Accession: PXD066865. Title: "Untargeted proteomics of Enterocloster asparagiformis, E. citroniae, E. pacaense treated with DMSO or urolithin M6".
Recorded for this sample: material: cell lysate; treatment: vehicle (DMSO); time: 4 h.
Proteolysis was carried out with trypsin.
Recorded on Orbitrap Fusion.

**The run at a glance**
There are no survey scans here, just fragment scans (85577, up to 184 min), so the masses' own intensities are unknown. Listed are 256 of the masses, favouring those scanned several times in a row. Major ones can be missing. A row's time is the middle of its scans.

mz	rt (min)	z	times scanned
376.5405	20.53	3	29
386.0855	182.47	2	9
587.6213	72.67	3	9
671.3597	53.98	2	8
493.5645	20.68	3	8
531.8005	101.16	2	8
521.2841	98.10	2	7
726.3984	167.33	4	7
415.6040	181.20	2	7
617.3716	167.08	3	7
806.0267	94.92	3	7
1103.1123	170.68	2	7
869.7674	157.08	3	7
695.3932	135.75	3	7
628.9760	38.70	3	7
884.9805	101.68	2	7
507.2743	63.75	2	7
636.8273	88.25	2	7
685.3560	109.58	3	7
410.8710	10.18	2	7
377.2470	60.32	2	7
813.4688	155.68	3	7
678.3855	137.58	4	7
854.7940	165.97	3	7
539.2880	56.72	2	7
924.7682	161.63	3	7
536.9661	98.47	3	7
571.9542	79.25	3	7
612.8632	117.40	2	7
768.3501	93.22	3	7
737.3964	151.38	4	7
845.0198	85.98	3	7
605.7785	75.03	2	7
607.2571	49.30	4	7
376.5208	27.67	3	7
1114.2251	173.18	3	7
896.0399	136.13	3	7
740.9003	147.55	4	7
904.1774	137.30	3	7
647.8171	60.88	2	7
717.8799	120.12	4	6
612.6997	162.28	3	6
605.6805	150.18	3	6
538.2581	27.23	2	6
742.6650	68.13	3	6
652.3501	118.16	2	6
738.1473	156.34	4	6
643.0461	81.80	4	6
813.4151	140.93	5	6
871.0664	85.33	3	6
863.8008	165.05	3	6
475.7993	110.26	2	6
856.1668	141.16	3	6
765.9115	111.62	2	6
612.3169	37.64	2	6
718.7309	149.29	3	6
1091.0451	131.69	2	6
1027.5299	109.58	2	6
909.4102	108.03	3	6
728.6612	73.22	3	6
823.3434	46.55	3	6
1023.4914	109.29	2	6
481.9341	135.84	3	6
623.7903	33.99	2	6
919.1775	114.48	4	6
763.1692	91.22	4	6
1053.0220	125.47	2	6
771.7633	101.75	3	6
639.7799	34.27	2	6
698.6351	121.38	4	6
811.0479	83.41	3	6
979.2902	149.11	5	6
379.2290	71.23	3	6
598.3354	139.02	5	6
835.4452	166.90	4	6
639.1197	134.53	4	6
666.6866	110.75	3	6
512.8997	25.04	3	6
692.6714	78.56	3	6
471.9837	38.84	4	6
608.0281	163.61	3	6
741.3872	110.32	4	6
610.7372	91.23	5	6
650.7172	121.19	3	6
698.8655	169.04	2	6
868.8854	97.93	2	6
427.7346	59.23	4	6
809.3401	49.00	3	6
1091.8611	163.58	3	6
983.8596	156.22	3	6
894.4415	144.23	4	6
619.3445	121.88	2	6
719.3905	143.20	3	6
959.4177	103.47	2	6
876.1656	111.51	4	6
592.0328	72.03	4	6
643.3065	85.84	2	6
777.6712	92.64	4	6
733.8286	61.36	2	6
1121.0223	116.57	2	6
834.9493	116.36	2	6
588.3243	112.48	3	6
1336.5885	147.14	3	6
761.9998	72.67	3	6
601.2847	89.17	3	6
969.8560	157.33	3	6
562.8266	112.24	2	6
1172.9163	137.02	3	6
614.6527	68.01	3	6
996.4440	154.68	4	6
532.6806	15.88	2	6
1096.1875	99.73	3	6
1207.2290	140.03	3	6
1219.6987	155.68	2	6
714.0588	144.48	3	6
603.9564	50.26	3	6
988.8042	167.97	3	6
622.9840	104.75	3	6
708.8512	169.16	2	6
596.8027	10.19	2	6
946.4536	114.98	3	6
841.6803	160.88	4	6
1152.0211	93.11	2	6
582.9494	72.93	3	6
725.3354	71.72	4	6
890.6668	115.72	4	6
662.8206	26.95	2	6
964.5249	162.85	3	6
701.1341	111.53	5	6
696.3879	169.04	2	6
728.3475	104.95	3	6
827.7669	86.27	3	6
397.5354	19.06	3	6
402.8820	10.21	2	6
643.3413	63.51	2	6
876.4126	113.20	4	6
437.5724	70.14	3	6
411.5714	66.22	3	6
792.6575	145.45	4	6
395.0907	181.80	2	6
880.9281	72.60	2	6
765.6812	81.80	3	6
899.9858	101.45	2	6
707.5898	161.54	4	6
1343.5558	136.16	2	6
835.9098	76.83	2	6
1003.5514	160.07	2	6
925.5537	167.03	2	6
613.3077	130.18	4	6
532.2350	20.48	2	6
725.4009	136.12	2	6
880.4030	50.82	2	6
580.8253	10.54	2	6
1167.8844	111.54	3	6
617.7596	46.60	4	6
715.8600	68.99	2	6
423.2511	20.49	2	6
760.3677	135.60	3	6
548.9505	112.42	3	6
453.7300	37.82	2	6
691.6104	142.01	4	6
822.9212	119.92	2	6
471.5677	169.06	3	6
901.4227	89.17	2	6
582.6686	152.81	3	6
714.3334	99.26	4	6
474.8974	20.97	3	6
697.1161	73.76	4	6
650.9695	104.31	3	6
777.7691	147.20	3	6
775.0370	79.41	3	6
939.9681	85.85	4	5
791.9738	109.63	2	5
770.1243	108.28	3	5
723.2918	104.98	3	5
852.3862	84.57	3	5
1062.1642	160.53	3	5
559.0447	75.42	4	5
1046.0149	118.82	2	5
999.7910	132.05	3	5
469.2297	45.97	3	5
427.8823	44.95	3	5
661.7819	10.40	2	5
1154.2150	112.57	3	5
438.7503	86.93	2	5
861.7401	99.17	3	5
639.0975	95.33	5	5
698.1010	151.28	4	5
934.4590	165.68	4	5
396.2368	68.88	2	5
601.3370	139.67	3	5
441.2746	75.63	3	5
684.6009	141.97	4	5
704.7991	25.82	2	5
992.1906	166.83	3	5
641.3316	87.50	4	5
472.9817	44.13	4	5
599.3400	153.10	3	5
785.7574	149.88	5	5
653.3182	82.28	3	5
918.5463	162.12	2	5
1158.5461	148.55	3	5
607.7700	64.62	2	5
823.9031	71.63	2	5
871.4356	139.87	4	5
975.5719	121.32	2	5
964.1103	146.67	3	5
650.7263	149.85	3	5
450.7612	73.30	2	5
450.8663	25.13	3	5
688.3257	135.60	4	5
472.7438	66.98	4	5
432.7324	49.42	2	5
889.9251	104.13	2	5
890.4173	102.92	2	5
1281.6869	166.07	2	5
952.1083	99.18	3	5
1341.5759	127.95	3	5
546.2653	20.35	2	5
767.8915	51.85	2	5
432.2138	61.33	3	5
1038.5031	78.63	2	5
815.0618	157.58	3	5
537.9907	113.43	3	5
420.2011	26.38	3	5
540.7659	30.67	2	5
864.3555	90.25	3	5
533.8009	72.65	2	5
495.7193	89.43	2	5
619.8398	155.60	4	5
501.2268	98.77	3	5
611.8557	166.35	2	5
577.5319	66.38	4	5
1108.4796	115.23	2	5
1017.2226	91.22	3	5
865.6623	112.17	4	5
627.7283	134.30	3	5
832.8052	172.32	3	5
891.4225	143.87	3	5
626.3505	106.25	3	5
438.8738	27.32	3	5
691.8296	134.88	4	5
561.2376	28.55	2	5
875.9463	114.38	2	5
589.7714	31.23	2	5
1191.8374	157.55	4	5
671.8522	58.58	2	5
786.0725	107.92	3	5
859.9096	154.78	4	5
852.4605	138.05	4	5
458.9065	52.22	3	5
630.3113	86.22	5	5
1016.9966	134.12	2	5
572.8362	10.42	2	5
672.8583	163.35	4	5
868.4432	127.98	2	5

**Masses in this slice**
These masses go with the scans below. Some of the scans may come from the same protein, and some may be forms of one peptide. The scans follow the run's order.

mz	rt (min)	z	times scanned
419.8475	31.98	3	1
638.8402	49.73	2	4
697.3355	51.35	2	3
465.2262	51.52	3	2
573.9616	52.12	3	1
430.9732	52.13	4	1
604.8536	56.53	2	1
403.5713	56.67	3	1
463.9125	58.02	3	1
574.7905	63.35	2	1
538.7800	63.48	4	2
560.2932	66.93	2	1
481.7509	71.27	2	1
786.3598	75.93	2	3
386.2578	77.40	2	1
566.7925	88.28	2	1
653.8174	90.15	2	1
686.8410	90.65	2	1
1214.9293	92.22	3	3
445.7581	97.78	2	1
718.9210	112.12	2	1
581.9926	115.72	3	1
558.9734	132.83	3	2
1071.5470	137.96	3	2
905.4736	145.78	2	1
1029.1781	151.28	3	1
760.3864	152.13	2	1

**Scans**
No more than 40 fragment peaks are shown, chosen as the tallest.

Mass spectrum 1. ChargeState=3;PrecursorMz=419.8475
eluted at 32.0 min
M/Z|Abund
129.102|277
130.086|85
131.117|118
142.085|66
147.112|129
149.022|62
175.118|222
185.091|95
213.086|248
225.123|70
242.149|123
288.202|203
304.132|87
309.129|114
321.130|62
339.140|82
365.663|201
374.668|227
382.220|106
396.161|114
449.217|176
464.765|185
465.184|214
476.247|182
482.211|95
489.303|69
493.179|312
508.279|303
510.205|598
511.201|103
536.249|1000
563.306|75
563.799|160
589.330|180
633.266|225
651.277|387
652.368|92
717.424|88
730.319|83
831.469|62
Labelled peaks:
175.12: y1
185.09: PD-CO internal
213.09: PD internal
288.20: y2
304.13: b6++
309.13: NHG internal
321.13: b3-H2O
339.14: b3
365.66: y6-H2O++
374.67: y6++
396.16: b4
449.22: y3
482.21: a5
493.18: b5-NH3
510.21: b5
536.25: y4
633.27: y5-H2O
651.28: y5
730.32: y6-H2O
Possible sequences: {"SNHGNPDSC[+58.0055]LR": 0.90}

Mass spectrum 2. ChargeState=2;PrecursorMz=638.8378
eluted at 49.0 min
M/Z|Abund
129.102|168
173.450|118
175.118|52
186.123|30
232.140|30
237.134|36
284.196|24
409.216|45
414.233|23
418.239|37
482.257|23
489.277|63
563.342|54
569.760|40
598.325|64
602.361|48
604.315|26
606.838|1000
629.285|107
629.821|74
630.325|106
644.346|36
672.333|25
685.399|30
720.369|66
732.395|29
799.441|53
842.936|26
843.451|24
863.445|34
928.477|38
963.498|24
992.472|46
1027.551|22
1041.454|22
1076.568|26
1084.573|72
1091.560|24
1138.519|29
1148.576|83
Labelled peaks:
175.12: y1
186.12: b2
232.14: y2
414.23: b4
418.24: y4
489.28: y5
602.36: y6
606.84: prec-CH4SO++
630.33: prec-NH3++
685.40: y7-CH4SO
799.44: y8-CH4SO
863.45: y8
928.48: y9-CH4SO
992.47: y9
1027.55: y10-CH4SO
1084.57: y11-CH4SO
1091.56: y10
1148.58: y11
Possible sequences: {"KGVENM[+15.9949]IASVGR": 0.99}

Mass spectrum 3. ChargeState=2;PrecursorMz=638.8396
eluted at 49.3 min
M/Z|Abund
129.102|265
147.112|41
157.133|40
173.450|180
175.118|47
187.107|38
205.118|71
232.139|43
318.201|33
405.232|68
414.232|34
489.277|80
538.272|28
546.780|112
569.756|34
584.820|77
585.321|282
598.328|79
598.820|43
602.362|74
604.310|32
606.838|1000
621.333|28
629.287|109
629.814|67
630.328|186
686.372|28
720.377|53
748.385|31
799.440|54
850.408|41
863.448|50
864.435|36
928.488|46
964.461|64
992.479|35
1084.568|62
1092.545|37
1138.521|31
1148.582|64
Same precursor as scan 2 and at about the same time. Recurring here: scan 2's b4, y1, y2, y5, y6, y8, y9 and y11.
Labelled peaks:
175.12: y1
232.14: y2
414.23: b4
489.28: y5
602.36: y6
606.84: prec-CH4SO++
630.33: prec-NH3++
799.44: y8-CH4SO
863.45: y8
928.49: y9-CH4SO
992.48: y9
1084.57: y11-CH4SO
1148.58: y11
Possible sequences: {"KGVENM[+15.9949]IASVGR": 0.99}

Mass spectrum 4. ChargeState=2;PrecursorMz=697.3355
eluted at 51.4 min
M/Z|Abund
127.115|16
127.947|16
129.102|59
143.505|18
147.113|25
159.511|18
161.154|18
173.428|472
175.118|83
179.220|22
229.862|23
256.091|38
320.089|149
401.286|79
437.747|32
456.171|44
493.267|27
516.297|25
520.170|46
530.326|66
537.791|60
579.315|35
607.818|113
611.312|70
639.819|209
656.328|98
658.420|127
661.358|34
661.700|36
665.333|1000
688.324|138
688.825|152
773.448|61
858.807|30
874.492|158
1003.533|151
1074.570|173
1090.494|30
Labelled peaks:
175.12: y1
256.09: b3-CH4SO
320.09: b3
401.29: y3
437.75: y7++
456.17: b5-CH4SO
493.27: y8-H2O++
520.17: b5
530.33: y4
537.79: y9++
607.82: y11-CH4SO++
611.31: y10++
639.82: y11++
658.42: y5
665.33: prec-CH4SO++
688.32: prec-H2O++
688.83: prec-NH3++
773.45: y6
874.49: y7
1003.53: y8
1074.57: y9
Possible sequences: {"DGM[+15.9949]AETDKEILR": 0.99}

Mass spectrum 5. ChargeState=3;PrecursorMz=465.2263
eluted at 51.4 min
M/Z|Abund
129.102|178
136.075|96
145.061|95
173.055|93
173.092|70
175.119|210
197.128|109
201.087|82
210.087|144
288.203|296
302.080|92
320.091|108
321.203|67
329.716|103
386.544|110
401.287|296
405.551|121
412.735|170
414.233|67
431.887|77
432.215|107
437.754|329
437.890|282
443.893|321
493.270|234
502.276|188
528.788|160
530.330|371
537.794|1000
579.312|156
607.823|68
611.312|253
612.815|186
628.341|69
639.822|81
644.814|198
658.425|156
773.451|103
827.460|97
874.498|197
Same neutral mass as scan 4, in a different charge state and at about the same time. Shared peaks include that scan's y4, y5, y6, y7, y7++, y9++, y10++ and y11++.
Labelled peaks:
145.06: a2
173.06: b2
173.09: AE-CO internal
175.12: y1
201.09: AE internal
288.20: y2
302.08: b3-H2O
320.09: b3
321.20: y5-NH3++
329.72: y5++
401.29: y3
437.75: y7++
443.89: prec-CH4SO+++
493.27: y8-H2O++
502.28: y8++
528.79: y9-H2O++
530.33: y4
537.79: y9++
579.31: y10-CH4SO++
607.82: y11-CH4SO++
611.31: y10++
639.82: y11++
658.43: y5
773.45: y6
874.50: y7
Possible sequences: {"DGM[+15.9949]AETDKEILR": 0.99}

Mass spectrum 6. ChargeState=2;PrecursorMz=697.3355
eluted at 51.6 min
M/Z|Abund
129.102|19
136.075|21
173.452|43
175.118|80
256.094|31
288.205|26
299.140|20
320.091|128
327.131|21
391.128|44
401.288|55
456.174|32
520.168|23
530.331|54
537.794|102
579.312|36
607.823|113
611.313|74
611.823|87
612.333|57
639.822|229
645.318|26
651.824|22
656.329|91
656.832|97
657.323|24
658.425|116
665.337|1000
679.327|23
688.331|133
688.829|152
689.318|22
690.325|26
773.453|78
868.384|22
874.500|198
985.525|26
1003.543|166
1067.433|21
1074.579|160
Same precursor as scan 4 and at about the same time. The peaks in common include that scan's y5, y6, y7, y8, y9, y9++, y10++ and y11++.
Labelled peaks:
175.12: y1
256.09: b3-CH4SO
288.21: y2
320.09: b3
327.13: b4-CH4SO
391.13: b4
401.29: y3
456.17: b5-CH4SO
520.17: b5
530.33: y4
537.79: y9++
579.31: y10-CH4SO++
607.82: y11-CH4SO++
611.31: y10++
639.82: y11++
658.43: y5
665.34: prec-CH4SO++
688.33: prec-H2O++
688.83: prec-H2O++ iso1
773.45: y6
874.50: y7
985.53: y8-H2O
1003.54: y8
1074.58: y9
Possible sequences: {"DGM[+15.9949]AETDKEILR": 0.99}

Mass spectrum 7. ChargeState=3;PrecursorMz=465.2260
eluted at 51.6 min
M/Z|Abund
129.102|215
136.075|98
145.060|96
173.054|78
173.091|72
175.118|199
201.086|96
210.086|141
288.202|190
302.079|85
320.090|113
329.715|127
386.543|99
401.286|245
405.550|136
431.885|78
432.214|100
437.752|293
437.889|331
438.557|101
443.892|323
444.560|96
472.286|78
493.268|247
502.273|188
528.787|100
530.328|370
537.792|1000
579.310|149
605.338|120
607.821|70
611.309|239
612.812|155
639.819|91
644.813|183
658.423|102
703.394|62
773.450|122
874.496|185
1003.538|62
The same neutral mass as scan 4, in a different charge state and at about the same time. Recurring here: scan 4's y5, y6, y7, y7++, y8, y9++, y10++ and y11++.
Labelled peaks:
145.06: a2
173.05: b2
173.09: AE-CO internal
175.12: y1
201.09: AE internal
288.20: y2
302.08: b3-H2O
320.09: b3
329.72: y5++
401.29: y3
437.75: y7++
443.89: prec-CH4SO+++
493.27: y8-H2O++
502.27: y8++
528.79: y9-H2O++
530.33: y4
537.79: y9++
579.31: y10-CH4SO++
607.82: y11-CH4SO++
611.31: y10++
639.82: y11++
658.42: y5
773.45: y6
874.50: y7
1003.54: y8
Possible sequences: {"DGM[+15.9949]AETDKEILR": 0.99}

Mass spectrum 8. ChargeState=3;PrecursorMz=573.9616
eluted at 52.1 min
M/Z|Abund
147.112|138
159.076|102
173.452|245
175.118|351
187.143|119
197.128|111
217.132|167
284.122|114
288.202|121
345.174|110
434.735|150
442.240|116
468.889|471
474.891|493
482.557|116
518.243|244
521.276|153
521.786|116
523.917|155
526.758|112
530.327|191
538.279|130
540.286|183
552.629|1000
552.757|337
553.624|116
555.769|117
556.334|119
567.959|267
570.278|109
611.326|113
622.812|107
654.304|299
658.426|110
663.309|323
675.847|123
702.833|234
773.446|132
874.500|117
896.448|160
Relative to scan 5, this peptide measures about 326.21 Da heavier. Recurring here: scan 5's y1, y2, y4, y5, y6 and y7.
Labelled peaks:
175.12: y1
288.20: y2
442.24: b4
530.33: y4
552.63: prec-CH4SO+++
567.96: prec-H2O+++
658.43: y5
773.45: y6
874.50: y7
Possible sequences: {"LGRDGM[+15.9949]AETDKEILR": 0.99}

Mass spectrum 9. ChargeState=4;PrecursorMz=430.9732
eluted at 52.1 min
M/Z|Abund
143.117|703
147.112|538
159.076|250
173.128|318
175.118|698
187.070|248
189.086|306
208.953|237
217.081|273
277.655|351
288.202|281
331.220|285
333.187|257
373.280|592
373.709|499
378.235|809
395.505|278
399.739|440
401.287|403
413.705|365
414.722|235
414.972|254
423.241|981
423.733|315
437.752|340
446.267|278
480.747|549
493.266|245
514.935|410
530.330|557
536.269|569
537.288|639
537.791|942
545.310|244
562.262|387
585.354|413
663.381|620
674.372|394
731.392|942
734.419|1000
Labelled peaks:
143.12: a2
175.12: y1
288.20: y2
401.29: y3
414.72: prec-CH4SO++++
414.97: prec-CH4SO++++ iso1
437.75: y7++
493.27: y8-H2O++
530.33: y4
536.27: y14+++
537.79: y9++
Possible sequences: {"LGRDGM[+15.9949]AETDKEILR as its M+1 isotope": 0.99}

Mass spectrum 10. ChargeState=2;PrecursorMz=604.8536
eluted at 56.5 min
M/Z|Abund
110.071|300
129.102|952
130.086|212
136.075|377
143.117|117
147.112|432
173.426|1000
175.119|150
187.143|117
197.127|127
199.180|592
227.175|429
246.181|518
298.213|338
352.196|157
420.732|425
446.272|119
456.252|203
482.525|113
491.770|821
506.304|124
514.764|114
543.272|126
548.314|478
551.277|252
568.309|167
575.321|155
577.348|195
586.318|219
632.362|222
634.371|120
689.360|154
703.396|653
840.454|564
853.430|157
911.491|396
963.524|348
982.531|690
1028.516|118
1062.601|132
Labelled peaks:
110.07: imm(H)
129.10: y1-H2O
130.09: y1-NH3
147.11: y1
199.18: a2
227.18: b2
246.18: y2
298.21: b3
352.20: y7++
420.73: y8++
456.25: y9++
491.77: y10++
506.30: b5
548.31: y11++
577.35: b6
632.36: y6
634.37: b7
703.40: y7
840.45: y8
911.49: y9
963.52: b10
982.53: y10
1062.60: b11
Possible sequences: {"ILAAHAGLSEVK": 0.99}

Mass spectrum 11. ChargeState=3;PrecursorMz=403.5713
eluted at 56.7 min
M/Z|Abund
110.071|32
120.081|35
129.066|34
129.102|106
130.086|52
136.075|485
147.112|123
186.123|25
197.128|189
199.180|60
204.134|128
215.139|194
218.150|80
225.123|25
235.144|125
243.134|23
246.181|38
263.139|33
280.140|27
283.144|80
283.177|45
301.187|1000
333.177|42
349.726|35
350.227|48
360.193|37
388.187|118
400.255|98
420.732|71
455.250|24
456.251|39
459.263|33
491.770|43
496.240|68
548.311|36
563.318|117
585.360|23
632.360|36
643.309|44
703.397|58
The same neutral mass as scan 10, in a different charge state and at about the same time. Shared peaks include scan 10's y1, y2, y6, y7, y8++, y9++, y10++ and y11++.
Labelled peaks:
110.07: imm(H)
129.10: y1-H2O
130.09: y1-NH3
147.11: y1
199.18: a2
246.18: y2
420.73: y8++
456.25: y9++
491.77: y10++
548.31: y11++
632.36: y6
703.40: y7
Possible sequences: {"ILAAHAGLSEVK": 0.99}

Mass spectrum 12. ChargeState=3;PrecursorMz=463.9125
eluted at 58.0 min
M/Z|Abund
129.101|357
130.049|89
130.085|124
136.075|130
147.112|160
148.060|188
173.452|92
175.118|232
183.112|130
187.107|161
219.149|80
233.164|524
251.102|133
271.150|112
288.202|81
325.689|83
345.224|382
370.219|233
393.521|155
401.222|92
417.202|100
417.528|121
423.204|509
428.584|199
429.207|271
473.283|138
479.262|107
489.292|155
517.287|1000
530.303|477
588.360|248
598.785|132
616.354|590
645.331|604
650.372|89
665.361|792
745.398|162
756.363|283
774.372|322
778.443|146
Labelled peaks:
175.12: y1
271.15: b2
288.20: y2
345.22: y3
370.22: b3
473.28: y4
489.29: a4
517.29: b4
530.30: y5
588.36: a5
616.35: b5
645.33: y6
745.40: b6
756.36: y7-H2O
774.37: y7
Possible sequences: {"NRVFVEDGQGIR": 0.99}

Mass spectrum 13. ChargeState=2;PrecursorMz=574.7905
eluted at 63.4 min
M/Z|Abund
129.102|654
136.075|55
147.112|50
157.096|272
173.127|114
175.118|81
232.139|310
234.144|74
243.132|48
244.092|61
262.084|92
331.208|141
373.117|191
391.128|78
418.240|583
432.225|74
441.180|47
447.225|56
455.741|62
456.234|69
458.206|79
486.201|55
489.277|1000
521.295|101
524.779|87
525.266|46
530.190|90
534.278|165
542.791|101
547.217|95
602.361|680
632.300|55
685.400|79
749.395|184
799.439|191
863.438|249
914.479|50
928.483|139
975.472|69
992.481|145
Against scan 2, the neutral mass is about 128.09 Da lighter. Recurring here: that scan's y1, y2, y4, y5, y6, y8 and y9.
Labelled peaks:
129.10: a2
157.10: b2
175.12: y1
232.14: y2
244.09: EN internal
262.08: NM[+15.9949] internal
331.21: y3
373.12: ENM[+15.9949]-H2O internal
391.13: ENM[+15.9949] internal
418.24: y4
432.23: y8++
489.28: y5
530.19: b5-NH3
542.79: prec-CH4SO++
547.22: b5
602.36: y6
685.40: y7-CH4SO
749.40: y7
799.44: y8-CH4SO
863.44: y8
928.48: y9-CH4SO
992.48: y9
Possible sequences: {"GVENM[+15.9949]IASVGR": 0.99}

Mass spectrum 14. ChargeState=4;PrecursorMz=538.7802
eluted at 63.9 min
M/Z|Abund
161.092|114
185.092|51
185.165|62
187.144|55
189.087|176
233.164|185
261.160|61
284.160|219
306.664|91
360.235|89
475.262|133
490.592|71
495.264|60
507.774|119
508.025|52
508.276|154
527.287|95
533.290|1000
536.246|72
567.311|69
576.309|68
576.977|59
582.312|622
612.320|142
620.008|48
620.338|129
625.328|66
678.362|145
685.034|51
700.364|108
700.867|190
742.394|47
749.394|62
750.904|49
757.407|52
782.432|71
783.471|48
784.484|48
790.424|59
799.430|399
Labelled peaks: -
Possible sequences: none found

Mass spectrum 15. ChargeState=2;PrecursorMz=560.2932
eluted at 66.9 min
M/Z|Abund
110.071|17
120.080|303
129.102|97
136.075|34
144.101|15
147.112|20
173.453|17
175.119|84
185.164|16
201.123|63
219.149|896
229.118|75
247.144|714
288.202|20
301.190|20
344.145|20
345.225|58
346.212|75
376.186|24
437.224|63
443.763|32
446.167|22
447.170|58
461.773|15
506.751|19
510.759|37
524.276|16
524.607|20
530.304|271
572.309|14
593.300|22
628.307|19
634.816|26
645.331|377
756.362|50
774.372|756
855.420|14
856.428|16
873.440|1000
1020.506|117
Against scan 12, this peptide measures about 270.14 Da lighter. Recurring here: scan 12's y1, y2, y3, y5, y6 and y7. Moved by the same mass: that scan's b4 to 247.14 (b2 here), b5 to 346.21 (b3 here).
Labelled peaks:
120.08: imm(F)
175.12: y1
201.12: VE-CO internal
219.15: a2
229.12: VE internal
247.14: b2
288.20: y2
344.15: VED internal
345.23: y3
346.21: b3
376.19: FVE internal
437.22: y8++
510.76: y9++
530.30: y5
628.31: y6-NH3
645.33: y6
756.36: y7-H2O
774.37: y7
873.44: y8
1020.51: y9
Possible sequences: {"VFVEDGQGIR": 0.99}

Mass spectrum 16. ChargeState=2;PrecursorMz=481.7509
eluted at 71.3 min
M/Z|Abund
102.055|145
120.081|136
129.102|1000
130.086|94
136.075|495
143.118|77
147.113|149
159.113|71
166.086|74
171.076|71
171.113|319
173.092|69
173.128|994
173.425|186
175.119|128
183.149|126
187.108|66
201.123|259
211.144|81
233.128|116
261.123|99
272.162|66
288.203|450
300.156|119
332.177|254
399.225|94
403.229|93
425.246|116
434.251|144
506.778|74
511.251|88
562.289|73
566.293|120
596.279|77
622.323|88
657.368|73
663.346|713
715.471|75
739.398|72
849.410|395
Labelled peaks:
102.06: imm(E)
136.08: imm(Y)
143.12: a2
171.11: b2
175.12: y1
233.13: PY-CO internal
261.12: PY internal
272.16: a3
288.20: y2
300.16: b3
332.18: y5++
403.23: y3
566.29: y4
663.35: y5
849.41: y7
Possible sequences: {"IGEPYDLR": 0.99}

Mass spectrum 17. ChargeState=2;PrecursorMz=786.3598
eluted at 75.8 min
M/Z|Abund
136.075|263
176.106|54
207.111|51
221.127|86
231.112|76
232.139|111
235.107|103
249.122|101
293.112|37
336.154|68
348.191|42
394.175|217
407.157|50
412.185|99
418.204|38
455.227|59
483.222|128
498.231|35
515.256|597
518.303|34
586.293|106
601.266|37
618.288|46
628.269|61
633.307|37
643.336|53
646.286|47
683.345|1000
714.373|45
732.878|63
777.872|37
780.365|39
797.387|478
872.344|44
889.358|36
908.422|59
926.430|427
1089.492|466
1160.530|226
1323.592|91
Labelled peaks:
136.08: imm(Y)
207.11: YA-CO internal
221.13: a2
231.11: b2-H2O
232.14: y2
235.11: YA internal
249.12: b2
293.11: YE internal
336.15: TYA internal
394.18: b3-H2O
407.16: YEN internal
412.19: b3
418.20: y4
455.23: a4
483.22: b4
498.23: y5-NH3
515.26: y5
586.29: y6
618.29: a5
628.27: b5-H2O
646.29: b5
683.35: y7
780.37: y8-NH3
797.39: y8
872.34: b7-NH3
908.42: y9-H2O
926.43: y9
1089.49: y10
1160.53: y11
1323.59: y12
Possible sequences: {"FTYAYENPAPGEGR": 0.99}

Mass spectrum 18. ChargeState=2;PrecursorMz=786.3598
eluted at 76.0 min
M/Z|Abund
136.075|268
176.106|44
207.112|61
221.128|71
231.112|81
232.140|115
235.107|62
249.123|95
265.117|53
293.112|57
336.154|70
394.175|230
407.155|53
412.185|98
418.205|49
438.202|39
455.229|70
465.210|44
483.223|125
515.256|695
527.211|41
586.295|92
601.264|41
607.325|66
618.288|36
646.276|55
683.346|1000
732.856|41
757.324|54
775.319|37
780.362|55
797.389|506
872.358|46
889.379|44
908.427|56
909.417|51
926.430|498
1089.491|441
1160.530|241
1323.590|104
Same precursor as scan 17 and at about the same time. Recurring here: that scan's y5, y6, y7, y8, y9, y10, y11 and y12.
Labelled peaks:
136.08: imm(Y)
207.11: YA-CO internal
221.13: a2
231.11: b2-H2O
232.14: y2
235.11: YA internal
249.12: b2
265.12: TY internal
293.11: YE internal
336.15: TYA internal
394.18: b3-H2O
407.16: YEN internal
412.19: b3
418.21: y4
455.23: a4
465.21: b4-H2O
483.22: b4
515.26: y5
527.21: YAYE internal
586.30: y6
683.35: y7
757.32: b6-H2O
780.36: y8-NH3
797.39: y8
889.38: b7
908.43: y9-H2O
926.43: y9
1089.49: y10
1160.53: y11
1323.59: y12
Possible sequences: {"FTYAYENPAPGEGR": 0.99}

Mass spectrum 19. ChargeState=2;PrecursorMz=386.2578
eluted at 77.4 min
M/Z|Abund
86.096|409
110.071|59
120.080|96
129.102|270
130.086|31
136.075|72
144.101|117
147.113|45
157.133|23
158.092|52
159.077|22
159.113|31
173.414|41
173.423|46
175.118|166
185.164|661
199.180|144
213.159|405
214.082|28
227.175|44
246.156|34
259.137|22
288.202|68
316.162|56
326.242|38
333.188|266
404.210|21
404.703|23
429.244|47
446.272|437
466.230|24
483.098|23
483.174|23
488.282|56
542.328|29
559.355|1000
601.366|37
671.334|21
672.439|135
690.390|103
Labelled peaks:
86.10: imm(L/I)
158.09: y1-NH3
159.08: SA internal
175.12: y1
185.16: a2
199.18: LI-CO internal
213.16: b2
227.18: LI internal
246.16: y2
316.16: y3-NH3
326.24: b3
333.19: y3
429.24: y4-NH3
446.27: y4
542.33: y5-NH3
559.36: y5
672.44: y6
Possible sequences: {"VLILSAR": 0.25, "VLLLSAR": 0.25, "VLLISAR": 0.25, "VLLLGTR": 0.15}

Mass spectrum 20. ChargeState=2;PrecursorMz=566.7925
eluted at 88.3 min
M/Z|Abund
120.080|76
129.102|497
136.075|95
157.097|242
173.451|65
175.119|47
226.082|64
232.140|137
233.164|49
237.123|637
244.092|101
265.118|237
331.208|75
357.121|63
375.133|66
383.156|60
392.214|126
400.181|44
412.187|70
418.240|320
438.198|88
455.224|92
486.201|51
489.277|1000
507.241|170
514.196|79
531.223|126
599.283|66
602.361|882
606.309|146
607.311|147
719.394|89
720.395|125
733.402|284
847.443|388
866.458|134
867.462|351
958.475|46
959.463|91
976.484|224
Relative to scan 13, this peptide measures about 16.00 Da lighter. Shared peaks include that scan's b2, y1, y2, y3, y4, y5 and y6. Moved by the same mass: scan 13's b5 to 531.22, y7 to 733.40, y8 to 847.44, y9 to 976.48.
Labelled peaks:
129.10: a2
157.10: b2
175.12: y1
226.08: EN-H2O internal
232.14: y2
244.09: EN internal
331.21: y3
357.12: ENM-H2O internal
375.13: ENM internal
383.16: b4-NH3
400.18: b4
418.24: y4
489.28: y5
514.20: b5-NH3
531.22: b5
602.36: y6
733.40: y7
847.44: y8
959.46: y9-NH3
976.48: y9
Possible sequences: {"GVENMIASVGR": 0.99}

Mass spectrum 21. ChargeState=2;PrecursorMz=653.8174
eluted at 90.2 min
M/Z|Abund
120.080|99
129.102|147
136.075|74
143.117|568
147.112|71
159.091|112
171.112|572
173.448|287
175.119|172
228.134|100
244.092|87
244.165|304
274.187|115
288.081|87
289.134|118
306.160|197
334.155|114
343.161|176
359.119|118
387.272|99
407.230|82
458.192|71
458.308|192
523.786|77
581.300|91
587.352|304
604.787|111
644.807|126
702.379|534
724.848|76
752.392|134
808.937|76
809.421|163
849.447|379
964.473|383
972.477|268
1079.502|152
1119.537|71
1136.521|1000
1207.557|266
Labelled peaks:
120.08: imm(F)
143.12: a2
171.11: b2
175.12: y1
228.13: b3
244.09: AGD internal
274.19: y2
288.08: GDD internal
343.16: b4
359.12: AGDD internal
387.27: y3
458.19: b5
458.31: y4
587.35: y5
644.81: prec-H2O++
702.38: y6
849.45: y7
964.47: y8
1079.50: y9
1136.52: y10
1207.56: y11
Possible sequences: {"VAGDDFDEALVR": 0.99}

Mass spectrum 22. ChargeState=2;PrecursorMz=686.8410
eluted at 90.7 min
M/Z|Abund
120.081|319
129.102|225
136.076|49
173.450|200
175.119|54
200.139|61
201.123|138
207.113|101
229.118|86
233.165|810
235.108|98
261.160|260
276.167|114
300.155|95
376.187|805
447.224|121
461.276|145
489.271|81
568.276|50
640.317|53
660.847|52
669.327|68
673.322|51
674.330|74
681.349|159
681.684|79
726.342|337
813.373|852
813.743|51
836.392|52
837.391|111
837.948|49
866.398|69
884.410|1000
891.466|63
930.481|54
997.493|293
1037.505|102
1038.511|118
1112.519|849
Labelled peaks:
120.08: imm(F)
136.08: imm(Y)
175.12: y1
201.12: ID-CO internal
229.12: ID internal
233.17: a2
261.16: b2
276.17: y2
300.16: DIA internal
376.19: b3
461.28: a4
489.27: b4
568.28: y4
726.34: y6
813.37: y7
866.40: y8-H2O
884.41: y8
997.49: y9
1112.52: y10
Possible sequences: {"FIDIASGTYETR": 0.99}

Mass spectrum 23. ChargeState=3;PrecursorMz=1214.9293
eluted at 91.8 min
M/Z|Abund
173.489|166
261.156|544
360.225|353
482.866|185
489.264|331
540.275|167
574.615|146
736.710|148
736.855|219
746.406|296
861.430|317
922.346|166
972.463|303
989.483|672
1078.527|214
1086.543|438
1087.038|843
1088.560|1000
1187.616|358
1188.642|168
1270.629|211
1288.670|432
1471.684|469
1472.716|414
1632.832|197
Labelled peaks: -
Possible sequences: no reliable match

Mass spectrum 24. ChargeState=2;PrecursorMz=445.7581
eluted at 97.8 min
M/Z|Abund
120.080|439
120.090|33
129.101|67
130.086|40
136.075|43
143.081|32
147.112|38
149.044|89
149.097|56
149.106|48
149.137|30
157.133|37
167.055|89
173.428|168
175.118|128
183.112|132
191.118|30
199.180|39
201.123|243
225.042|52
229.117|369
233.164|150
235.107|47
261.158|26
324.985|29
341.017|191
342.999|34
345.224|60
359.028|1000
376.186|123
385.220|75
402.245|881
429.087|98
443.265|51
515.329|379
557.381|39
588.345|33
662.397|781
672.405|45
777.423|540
Labelled peaks:
120.08: imm(F)
175.12: y1
201.12: a2
229.12: b2
233.16: FI-CO internal
261.16: FI internal
345.22: y3
376.19: b3
385.22: y4-NH3
402.25: y4
515.33: y5
662.40: y6
777.42: y7
Possible sequences: {"IDFIGGIR": 0.99}

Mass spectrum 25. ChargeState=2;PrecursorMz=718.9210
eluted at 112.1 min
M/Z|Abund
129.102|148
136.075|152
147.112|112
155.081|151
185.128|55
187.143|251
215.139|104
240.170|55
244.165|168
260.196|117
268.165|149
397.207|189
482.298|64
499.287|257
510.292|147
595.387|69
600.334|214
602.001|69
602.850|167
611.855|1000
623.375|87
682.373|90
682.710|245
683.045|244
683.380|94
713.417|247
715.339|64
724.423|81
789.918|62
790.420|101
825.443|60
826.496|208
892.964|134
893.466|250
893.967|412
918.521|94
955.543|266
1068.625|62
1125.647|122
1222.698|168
Labelled peaks:
129.10: y1-H2O
147.11: y1
155.08: PG internal
187.14: a2
215.14: b2
244.17: y2
268.17: LPG internal
397.21: PGIE internal
482.30: b5
499.29: y5
510.29: PGIEI internal
600.33: y6
602.85: y12-H2O++
611.86: y12++
623.38: PGIEIL internal
713.42: y7
724.42: b7
826.50: y8
955.54: y9
1068.63: y10
1125.65: y11
1222.70: y12
Possible sequences: {"TLPGIEILTPGTPK": 0.99}

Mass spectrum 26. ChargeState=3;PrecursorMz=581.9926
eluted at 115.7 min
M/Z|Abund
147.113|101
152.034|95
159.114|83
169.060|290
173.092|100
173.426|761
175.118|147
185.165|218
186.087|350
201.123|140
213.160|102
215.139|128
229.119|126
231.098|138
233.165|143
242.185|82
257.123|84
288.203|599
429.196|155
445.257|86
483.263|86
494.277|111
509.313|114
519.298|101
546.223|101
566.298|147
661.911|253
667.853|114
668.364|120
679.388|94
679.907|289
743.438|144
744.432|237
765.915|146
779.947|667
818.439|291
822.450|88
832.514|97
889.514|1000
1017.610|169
Labelled peaks:
169.06: b2-NH3
175.12: y1
186.09: b2
201.12: LD-CO internal
229.12: LD internal
242.19: IK internal
257.12: b3
288.20: y2
429.20: AELD internal
445.26: y7++
509.31: y8++
566.30: y4
679.39: y5
679.91: y11++
744.43: y12++
779.95: y13++
889.51: y7
1017.61: y8
Possible sequences: {"GQAELDIKPLIYDLR": 0.99}

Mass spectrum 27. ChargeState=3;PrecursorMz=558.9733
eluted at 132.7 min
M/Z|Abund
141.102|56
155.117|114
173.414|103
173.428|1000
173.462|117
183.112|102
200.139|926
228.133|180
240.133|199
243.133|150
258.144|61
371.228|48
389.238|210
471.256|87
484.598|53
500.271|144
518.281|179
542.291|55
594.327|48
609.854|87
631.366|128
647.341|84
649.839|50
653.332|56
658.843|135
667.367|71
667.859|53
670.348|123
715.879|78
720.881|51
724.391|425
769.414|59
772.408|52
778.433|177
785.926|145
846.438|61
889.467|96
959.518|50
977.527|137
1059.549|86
Labelled peaks:
200.14: a2
228.13: b2
240.13: EK-H2O internal
243.13: y2-H2O
258.14: EK internal
371.23: y3-H2O
389.24: y3
471.26: INDK internal
500.27: y4-H2O
518.28: y4
609.85: y10++
631.37: y5
667.37: y11++
715.88: y12-NH3++
724.39: y12++
769.41: b7
772.41: b13++
778.43: y6
889.47: y7-NH3
959.52: y8-H2O
977.53: y8
Possible sequences: {"NINDKLAQFLEKEL": 0.99}

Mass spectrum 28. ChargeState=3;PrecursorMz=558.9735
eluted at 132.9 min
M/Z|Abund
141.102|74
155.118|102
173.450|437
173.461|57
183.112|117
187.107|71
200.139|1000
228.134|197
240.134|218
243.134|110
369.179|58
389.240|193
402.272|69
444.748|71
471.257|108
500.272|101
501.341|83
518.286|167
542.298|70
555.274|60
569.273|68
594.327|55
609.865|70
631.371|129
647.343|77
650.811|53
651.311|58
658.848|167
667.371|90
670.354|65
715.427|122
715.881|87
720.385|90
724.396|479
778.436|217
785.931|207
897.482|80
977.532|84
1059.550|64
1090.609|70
The same precursor as scan 27 and at about the same time. Shared peaks include that scan's y3, y4, y5, y6, y8, y10++, y11++ and y12++.
Labelled peaks:
200.14: a2
228.13: b2
243.13: y2-H2O
389.24: y3
444.75: y7-H2O++
471.26: INDK internal
500.27: y4-H2O
518.29: y4
609.87: y10++
631.37: y5
658.85: y11-NH3++
667.37: y11++
715.88: y12-NH3++
724.40: y12++
778.44: y6
897.48: b8
977.53: y8
1090.61: y9
Possible sequences: {"NINDKLAQFLEKEL": 0.99}

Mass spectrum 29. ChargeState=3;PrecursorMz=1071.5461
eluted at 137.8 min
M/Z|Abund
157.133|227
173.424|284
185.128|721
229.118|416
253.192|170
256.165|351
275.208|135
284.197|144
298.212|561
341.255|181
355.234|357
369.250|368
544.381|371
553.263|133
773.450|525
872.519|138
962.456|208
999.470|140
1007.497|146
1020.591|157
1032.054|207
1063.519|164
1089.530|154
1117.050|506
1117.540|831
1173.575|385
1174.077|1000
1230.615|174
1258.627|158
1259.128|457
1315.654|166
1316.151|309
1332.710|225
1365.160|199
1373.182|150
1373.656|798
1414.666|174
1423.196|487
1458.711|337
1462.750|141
Labelled peaks:
157.13: a2
185.13: b2
256.17: ALA internal
275.21: y2
284.20: LAV internal
298.21: b3
341.26: a4
355.23: ALAV internal
369.25: b4
544.38: y5
773.45: y8
872.52: y9
1173.58: y21++
1174.08: y21++ iso1
1258.63: y23++
1259.13: y23++ iso1
1315.65: y24++
1316.15: y24++ iso1
Possible sequences: {"IALAVDNGILGYEMYQEGQQFVGGDGIVKK": 0.90}

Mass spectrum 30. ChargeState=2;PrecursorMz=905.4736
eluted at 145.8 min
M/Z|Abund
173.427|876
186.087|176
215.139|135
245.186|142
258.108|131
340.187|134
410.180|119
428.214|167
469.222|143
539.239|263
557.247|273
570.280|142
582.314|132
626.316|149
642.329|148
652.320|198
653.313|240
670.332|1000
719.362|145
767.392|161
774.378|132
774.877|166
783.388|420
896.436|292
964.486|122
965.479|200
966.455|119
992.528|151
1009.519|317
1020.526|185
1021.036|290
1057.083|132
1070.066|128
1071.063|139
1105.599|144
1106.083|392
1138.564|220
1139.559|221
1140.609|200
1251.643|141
Labelled peaks:
186.09: GQ internal
245.19: y2
258.11: QE internal
340.19: PLE internal
410.18: b4
428.21: ELGQ internal
539.24: b5-H2O
557.25: b5
582.31: PLEEL internal
626.32: b11++
652.32: b6-H2O
653.31: b6-NH3
670.33: b6
767.39: b7
774.38: b14-H2O++
774.88: b14-NH3++
783.39: b14++
1009.52: b9
1138.56: b10
1139.56: b10 iso1
1140.61: y10
1251.64: b11
Possible sequences: {"GNHTFIPLEELGQEIL": 0.99}

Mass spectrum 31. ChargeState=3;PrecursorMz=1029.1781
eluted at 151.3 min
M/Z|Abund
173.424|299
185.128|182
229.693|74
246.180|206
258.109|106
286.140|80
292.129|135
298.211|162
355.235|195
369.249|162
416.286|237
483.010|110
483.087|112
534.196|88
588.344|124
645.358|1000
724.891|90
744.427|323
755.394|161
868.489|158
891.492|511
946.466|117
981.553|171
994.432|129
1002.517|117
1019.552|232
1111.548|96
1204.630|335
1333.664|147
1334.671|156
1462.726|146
Compared with scan 29, the neutral mass is about 127.10 Da lighter. Shared peaks include that scan's b2, b3 and b4.
Labelled peaks:
185.13: b2
246.18: y2
258.11: QE internal
286.14: AVD internal
292.13: YQ internal
298.21: b3
355.24: ALAV internal
369.25: b4
416.29: y4
588.34: y6
645.36: y7
744.43: y8
755.39: b8
868.49: b9
891.49: y9
981.55: b10
1002.52: y10-NH3
1019.55: y10
1204.63: y12
1333.66: y13
1334.67: y13 iso1
Possible sequences: {"IALAVDN[+0.9840]GILGYEMYQEGQQFVGGDGIVK": 0.90}

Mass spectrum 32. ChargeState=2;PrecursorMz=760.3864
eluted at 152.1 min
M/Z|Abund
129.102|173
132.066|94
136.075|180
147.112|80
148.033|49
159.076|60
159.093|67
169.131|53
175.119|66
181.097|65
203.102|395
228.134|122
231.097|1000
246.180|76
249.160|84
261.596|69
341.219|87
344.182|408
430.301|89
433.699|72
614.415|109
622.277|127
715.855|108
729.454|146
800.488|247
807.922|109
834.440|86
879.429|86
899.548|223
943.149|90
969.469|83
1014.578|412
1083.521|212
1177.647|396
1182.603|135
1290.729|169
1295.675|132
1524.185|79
Labelled peaks: -
Possible sequences: no peptide assigned

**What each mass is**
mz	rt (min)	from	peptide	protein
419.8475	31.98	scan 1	SNHGNPDSC[+58.0055]LR	IMP cyclohydrolase (A0ABV1DFC8)
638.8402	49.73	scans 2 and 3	KGVENM[+15.9949]IASVGR	UPF0597 protein ABID13_002835 (A0A3E2VS49)
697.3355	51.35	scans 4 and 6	DGM[+15.9949]AETDKEILR	UPF0597 protein ABID13_002835 (A0A3E2VS49)
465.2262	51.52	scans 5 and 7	DGM[+15.9949]AETDKEILR	UPF0597 protein ABID13_002835 (A0A3E2VS49)
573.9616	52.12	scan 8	LGRDGM[+15.9949]AETDKEILR	UPF0597 protein ABID13_002835 (A0A3E2VS49)
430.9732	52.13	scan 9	LGRDGM[+15.9949]AETDKEILR as its M+1 isotope	UPF0597 protein ABID13_002835 (A0A3E2VS49)
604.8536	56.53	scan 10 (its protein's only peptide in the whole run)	ILAAHAGLSEVK	leuC (rests on one peptide)
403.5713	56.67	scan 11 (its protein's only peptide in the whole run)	ILAAHAGLSEVK	leuC (rests on one peptide)
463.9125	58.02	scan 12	NRVFVEDGQGIR	IMP cyclohydrolase (A0ABV1DFC8)
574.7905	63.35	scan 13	GVENM[+15.9949]IASVGR	UPF0597 protein ABID13_002835 (A0A3E2VS49)
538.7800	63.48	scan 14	unlabelled	-
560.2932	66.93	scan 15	VFVEDGQGIR	IMP cyclohydrolase (A0ABV1DFC8)
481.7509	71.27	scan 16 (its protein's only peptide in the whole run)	IGEPYDLR	Glycosyltransferase (A0AA41K5C9) (rests on one peptide)
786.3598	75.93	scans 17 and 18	FTYAYENPAPGEGR	IMP cyclohydrolase (A0ABV1DFC8)
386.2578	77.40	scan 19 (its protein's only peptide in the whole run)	VLILSAR (I or L uncertain)	Stage 0 sporulation protein A homolog (A0AA41FJ88) (rests on one peptide)
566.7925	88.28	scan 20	GVENMIASVGR	UPF0597 protein ABID13_002835 (A0A3E2VS49)
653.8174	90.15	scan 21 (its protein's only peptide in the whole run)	VAGDDFDEALVR	Cell shape determining protein, MreB/Mrl family (C0DBR7) (rests on one peptide)
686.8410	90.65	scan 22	FIDIASGTYETR	IMP cyclohydrolase (A0ABV1DFC8)
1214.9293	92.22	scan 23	unlabelled	-
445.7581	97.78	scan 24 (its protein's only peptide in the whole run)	IDFIGGIR	DUF1015 domain-containing protein (C0CZM9) (rests on one peptide)
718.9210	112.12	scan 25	TLPGIEILTPGTPK	Transketolase, C-terminal domain protein (C0CVP5)
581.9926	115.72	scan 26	GQAELDIKPLIYDLR	Radical SAM protein (A0A3E2VIH3)
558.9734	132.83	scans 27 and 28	NINDKLAQFLEKEL	Transketolase, C-terminal domain protein (C0CVP5)
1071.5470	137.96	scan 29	IALAVDNGILGYEMYQEGQQFVGGDGIVKK	UPF0597 protein ABID13_002835 (A0A3E2VS49)
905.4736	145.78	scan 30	GNHTFIPLEELGQEIL	Radical SAM protein (A0A3E2VIH3)
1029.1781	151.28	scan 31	IALAVDN[+0.9840]GILGYEMYQEGQQFVGGDGIVK	UPF0597 protein ABID13_002835 (A0A3E2VS49)
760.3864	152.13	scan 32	unlabelled	-

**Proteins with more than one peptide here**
- Scans 1, 12, 15, 17, 18 and 22: 5 peptides of IMP cyclohydrolase (WMQ36_25985, A0ABV1DFC8, Enterocloster hominis). These scans cover residues 46-57, 145-169 and 220-231 of its 237 residues.
- Scans 2, 3, 4, 5, 6, 7, 8, 9, 13, 20, 29 and 31: 6 peptides of UPF0597 protein ABID13_002835 (ABID13_002835, A0A3E2VS49, Enterocloster citroniae). These scans cover residues 373-428 of its 433 residues.
- Scans 25, 27 and 28: 2 peptides of Transketolase, C-terminal domain protein (CLOSTASPAR_01048, C0CVP5, [Clostridium] asparagiforme). These scans cover residues 104-117 and 263-276 of its 276 residues.
- Scans 26 and 30: 2 peptides of Radical SAM protein (GPL26_20580, A0A3E2VIH3, Enterocloster citroniae). These scans cover residues 154-168 and 233-248 of its 248 residues.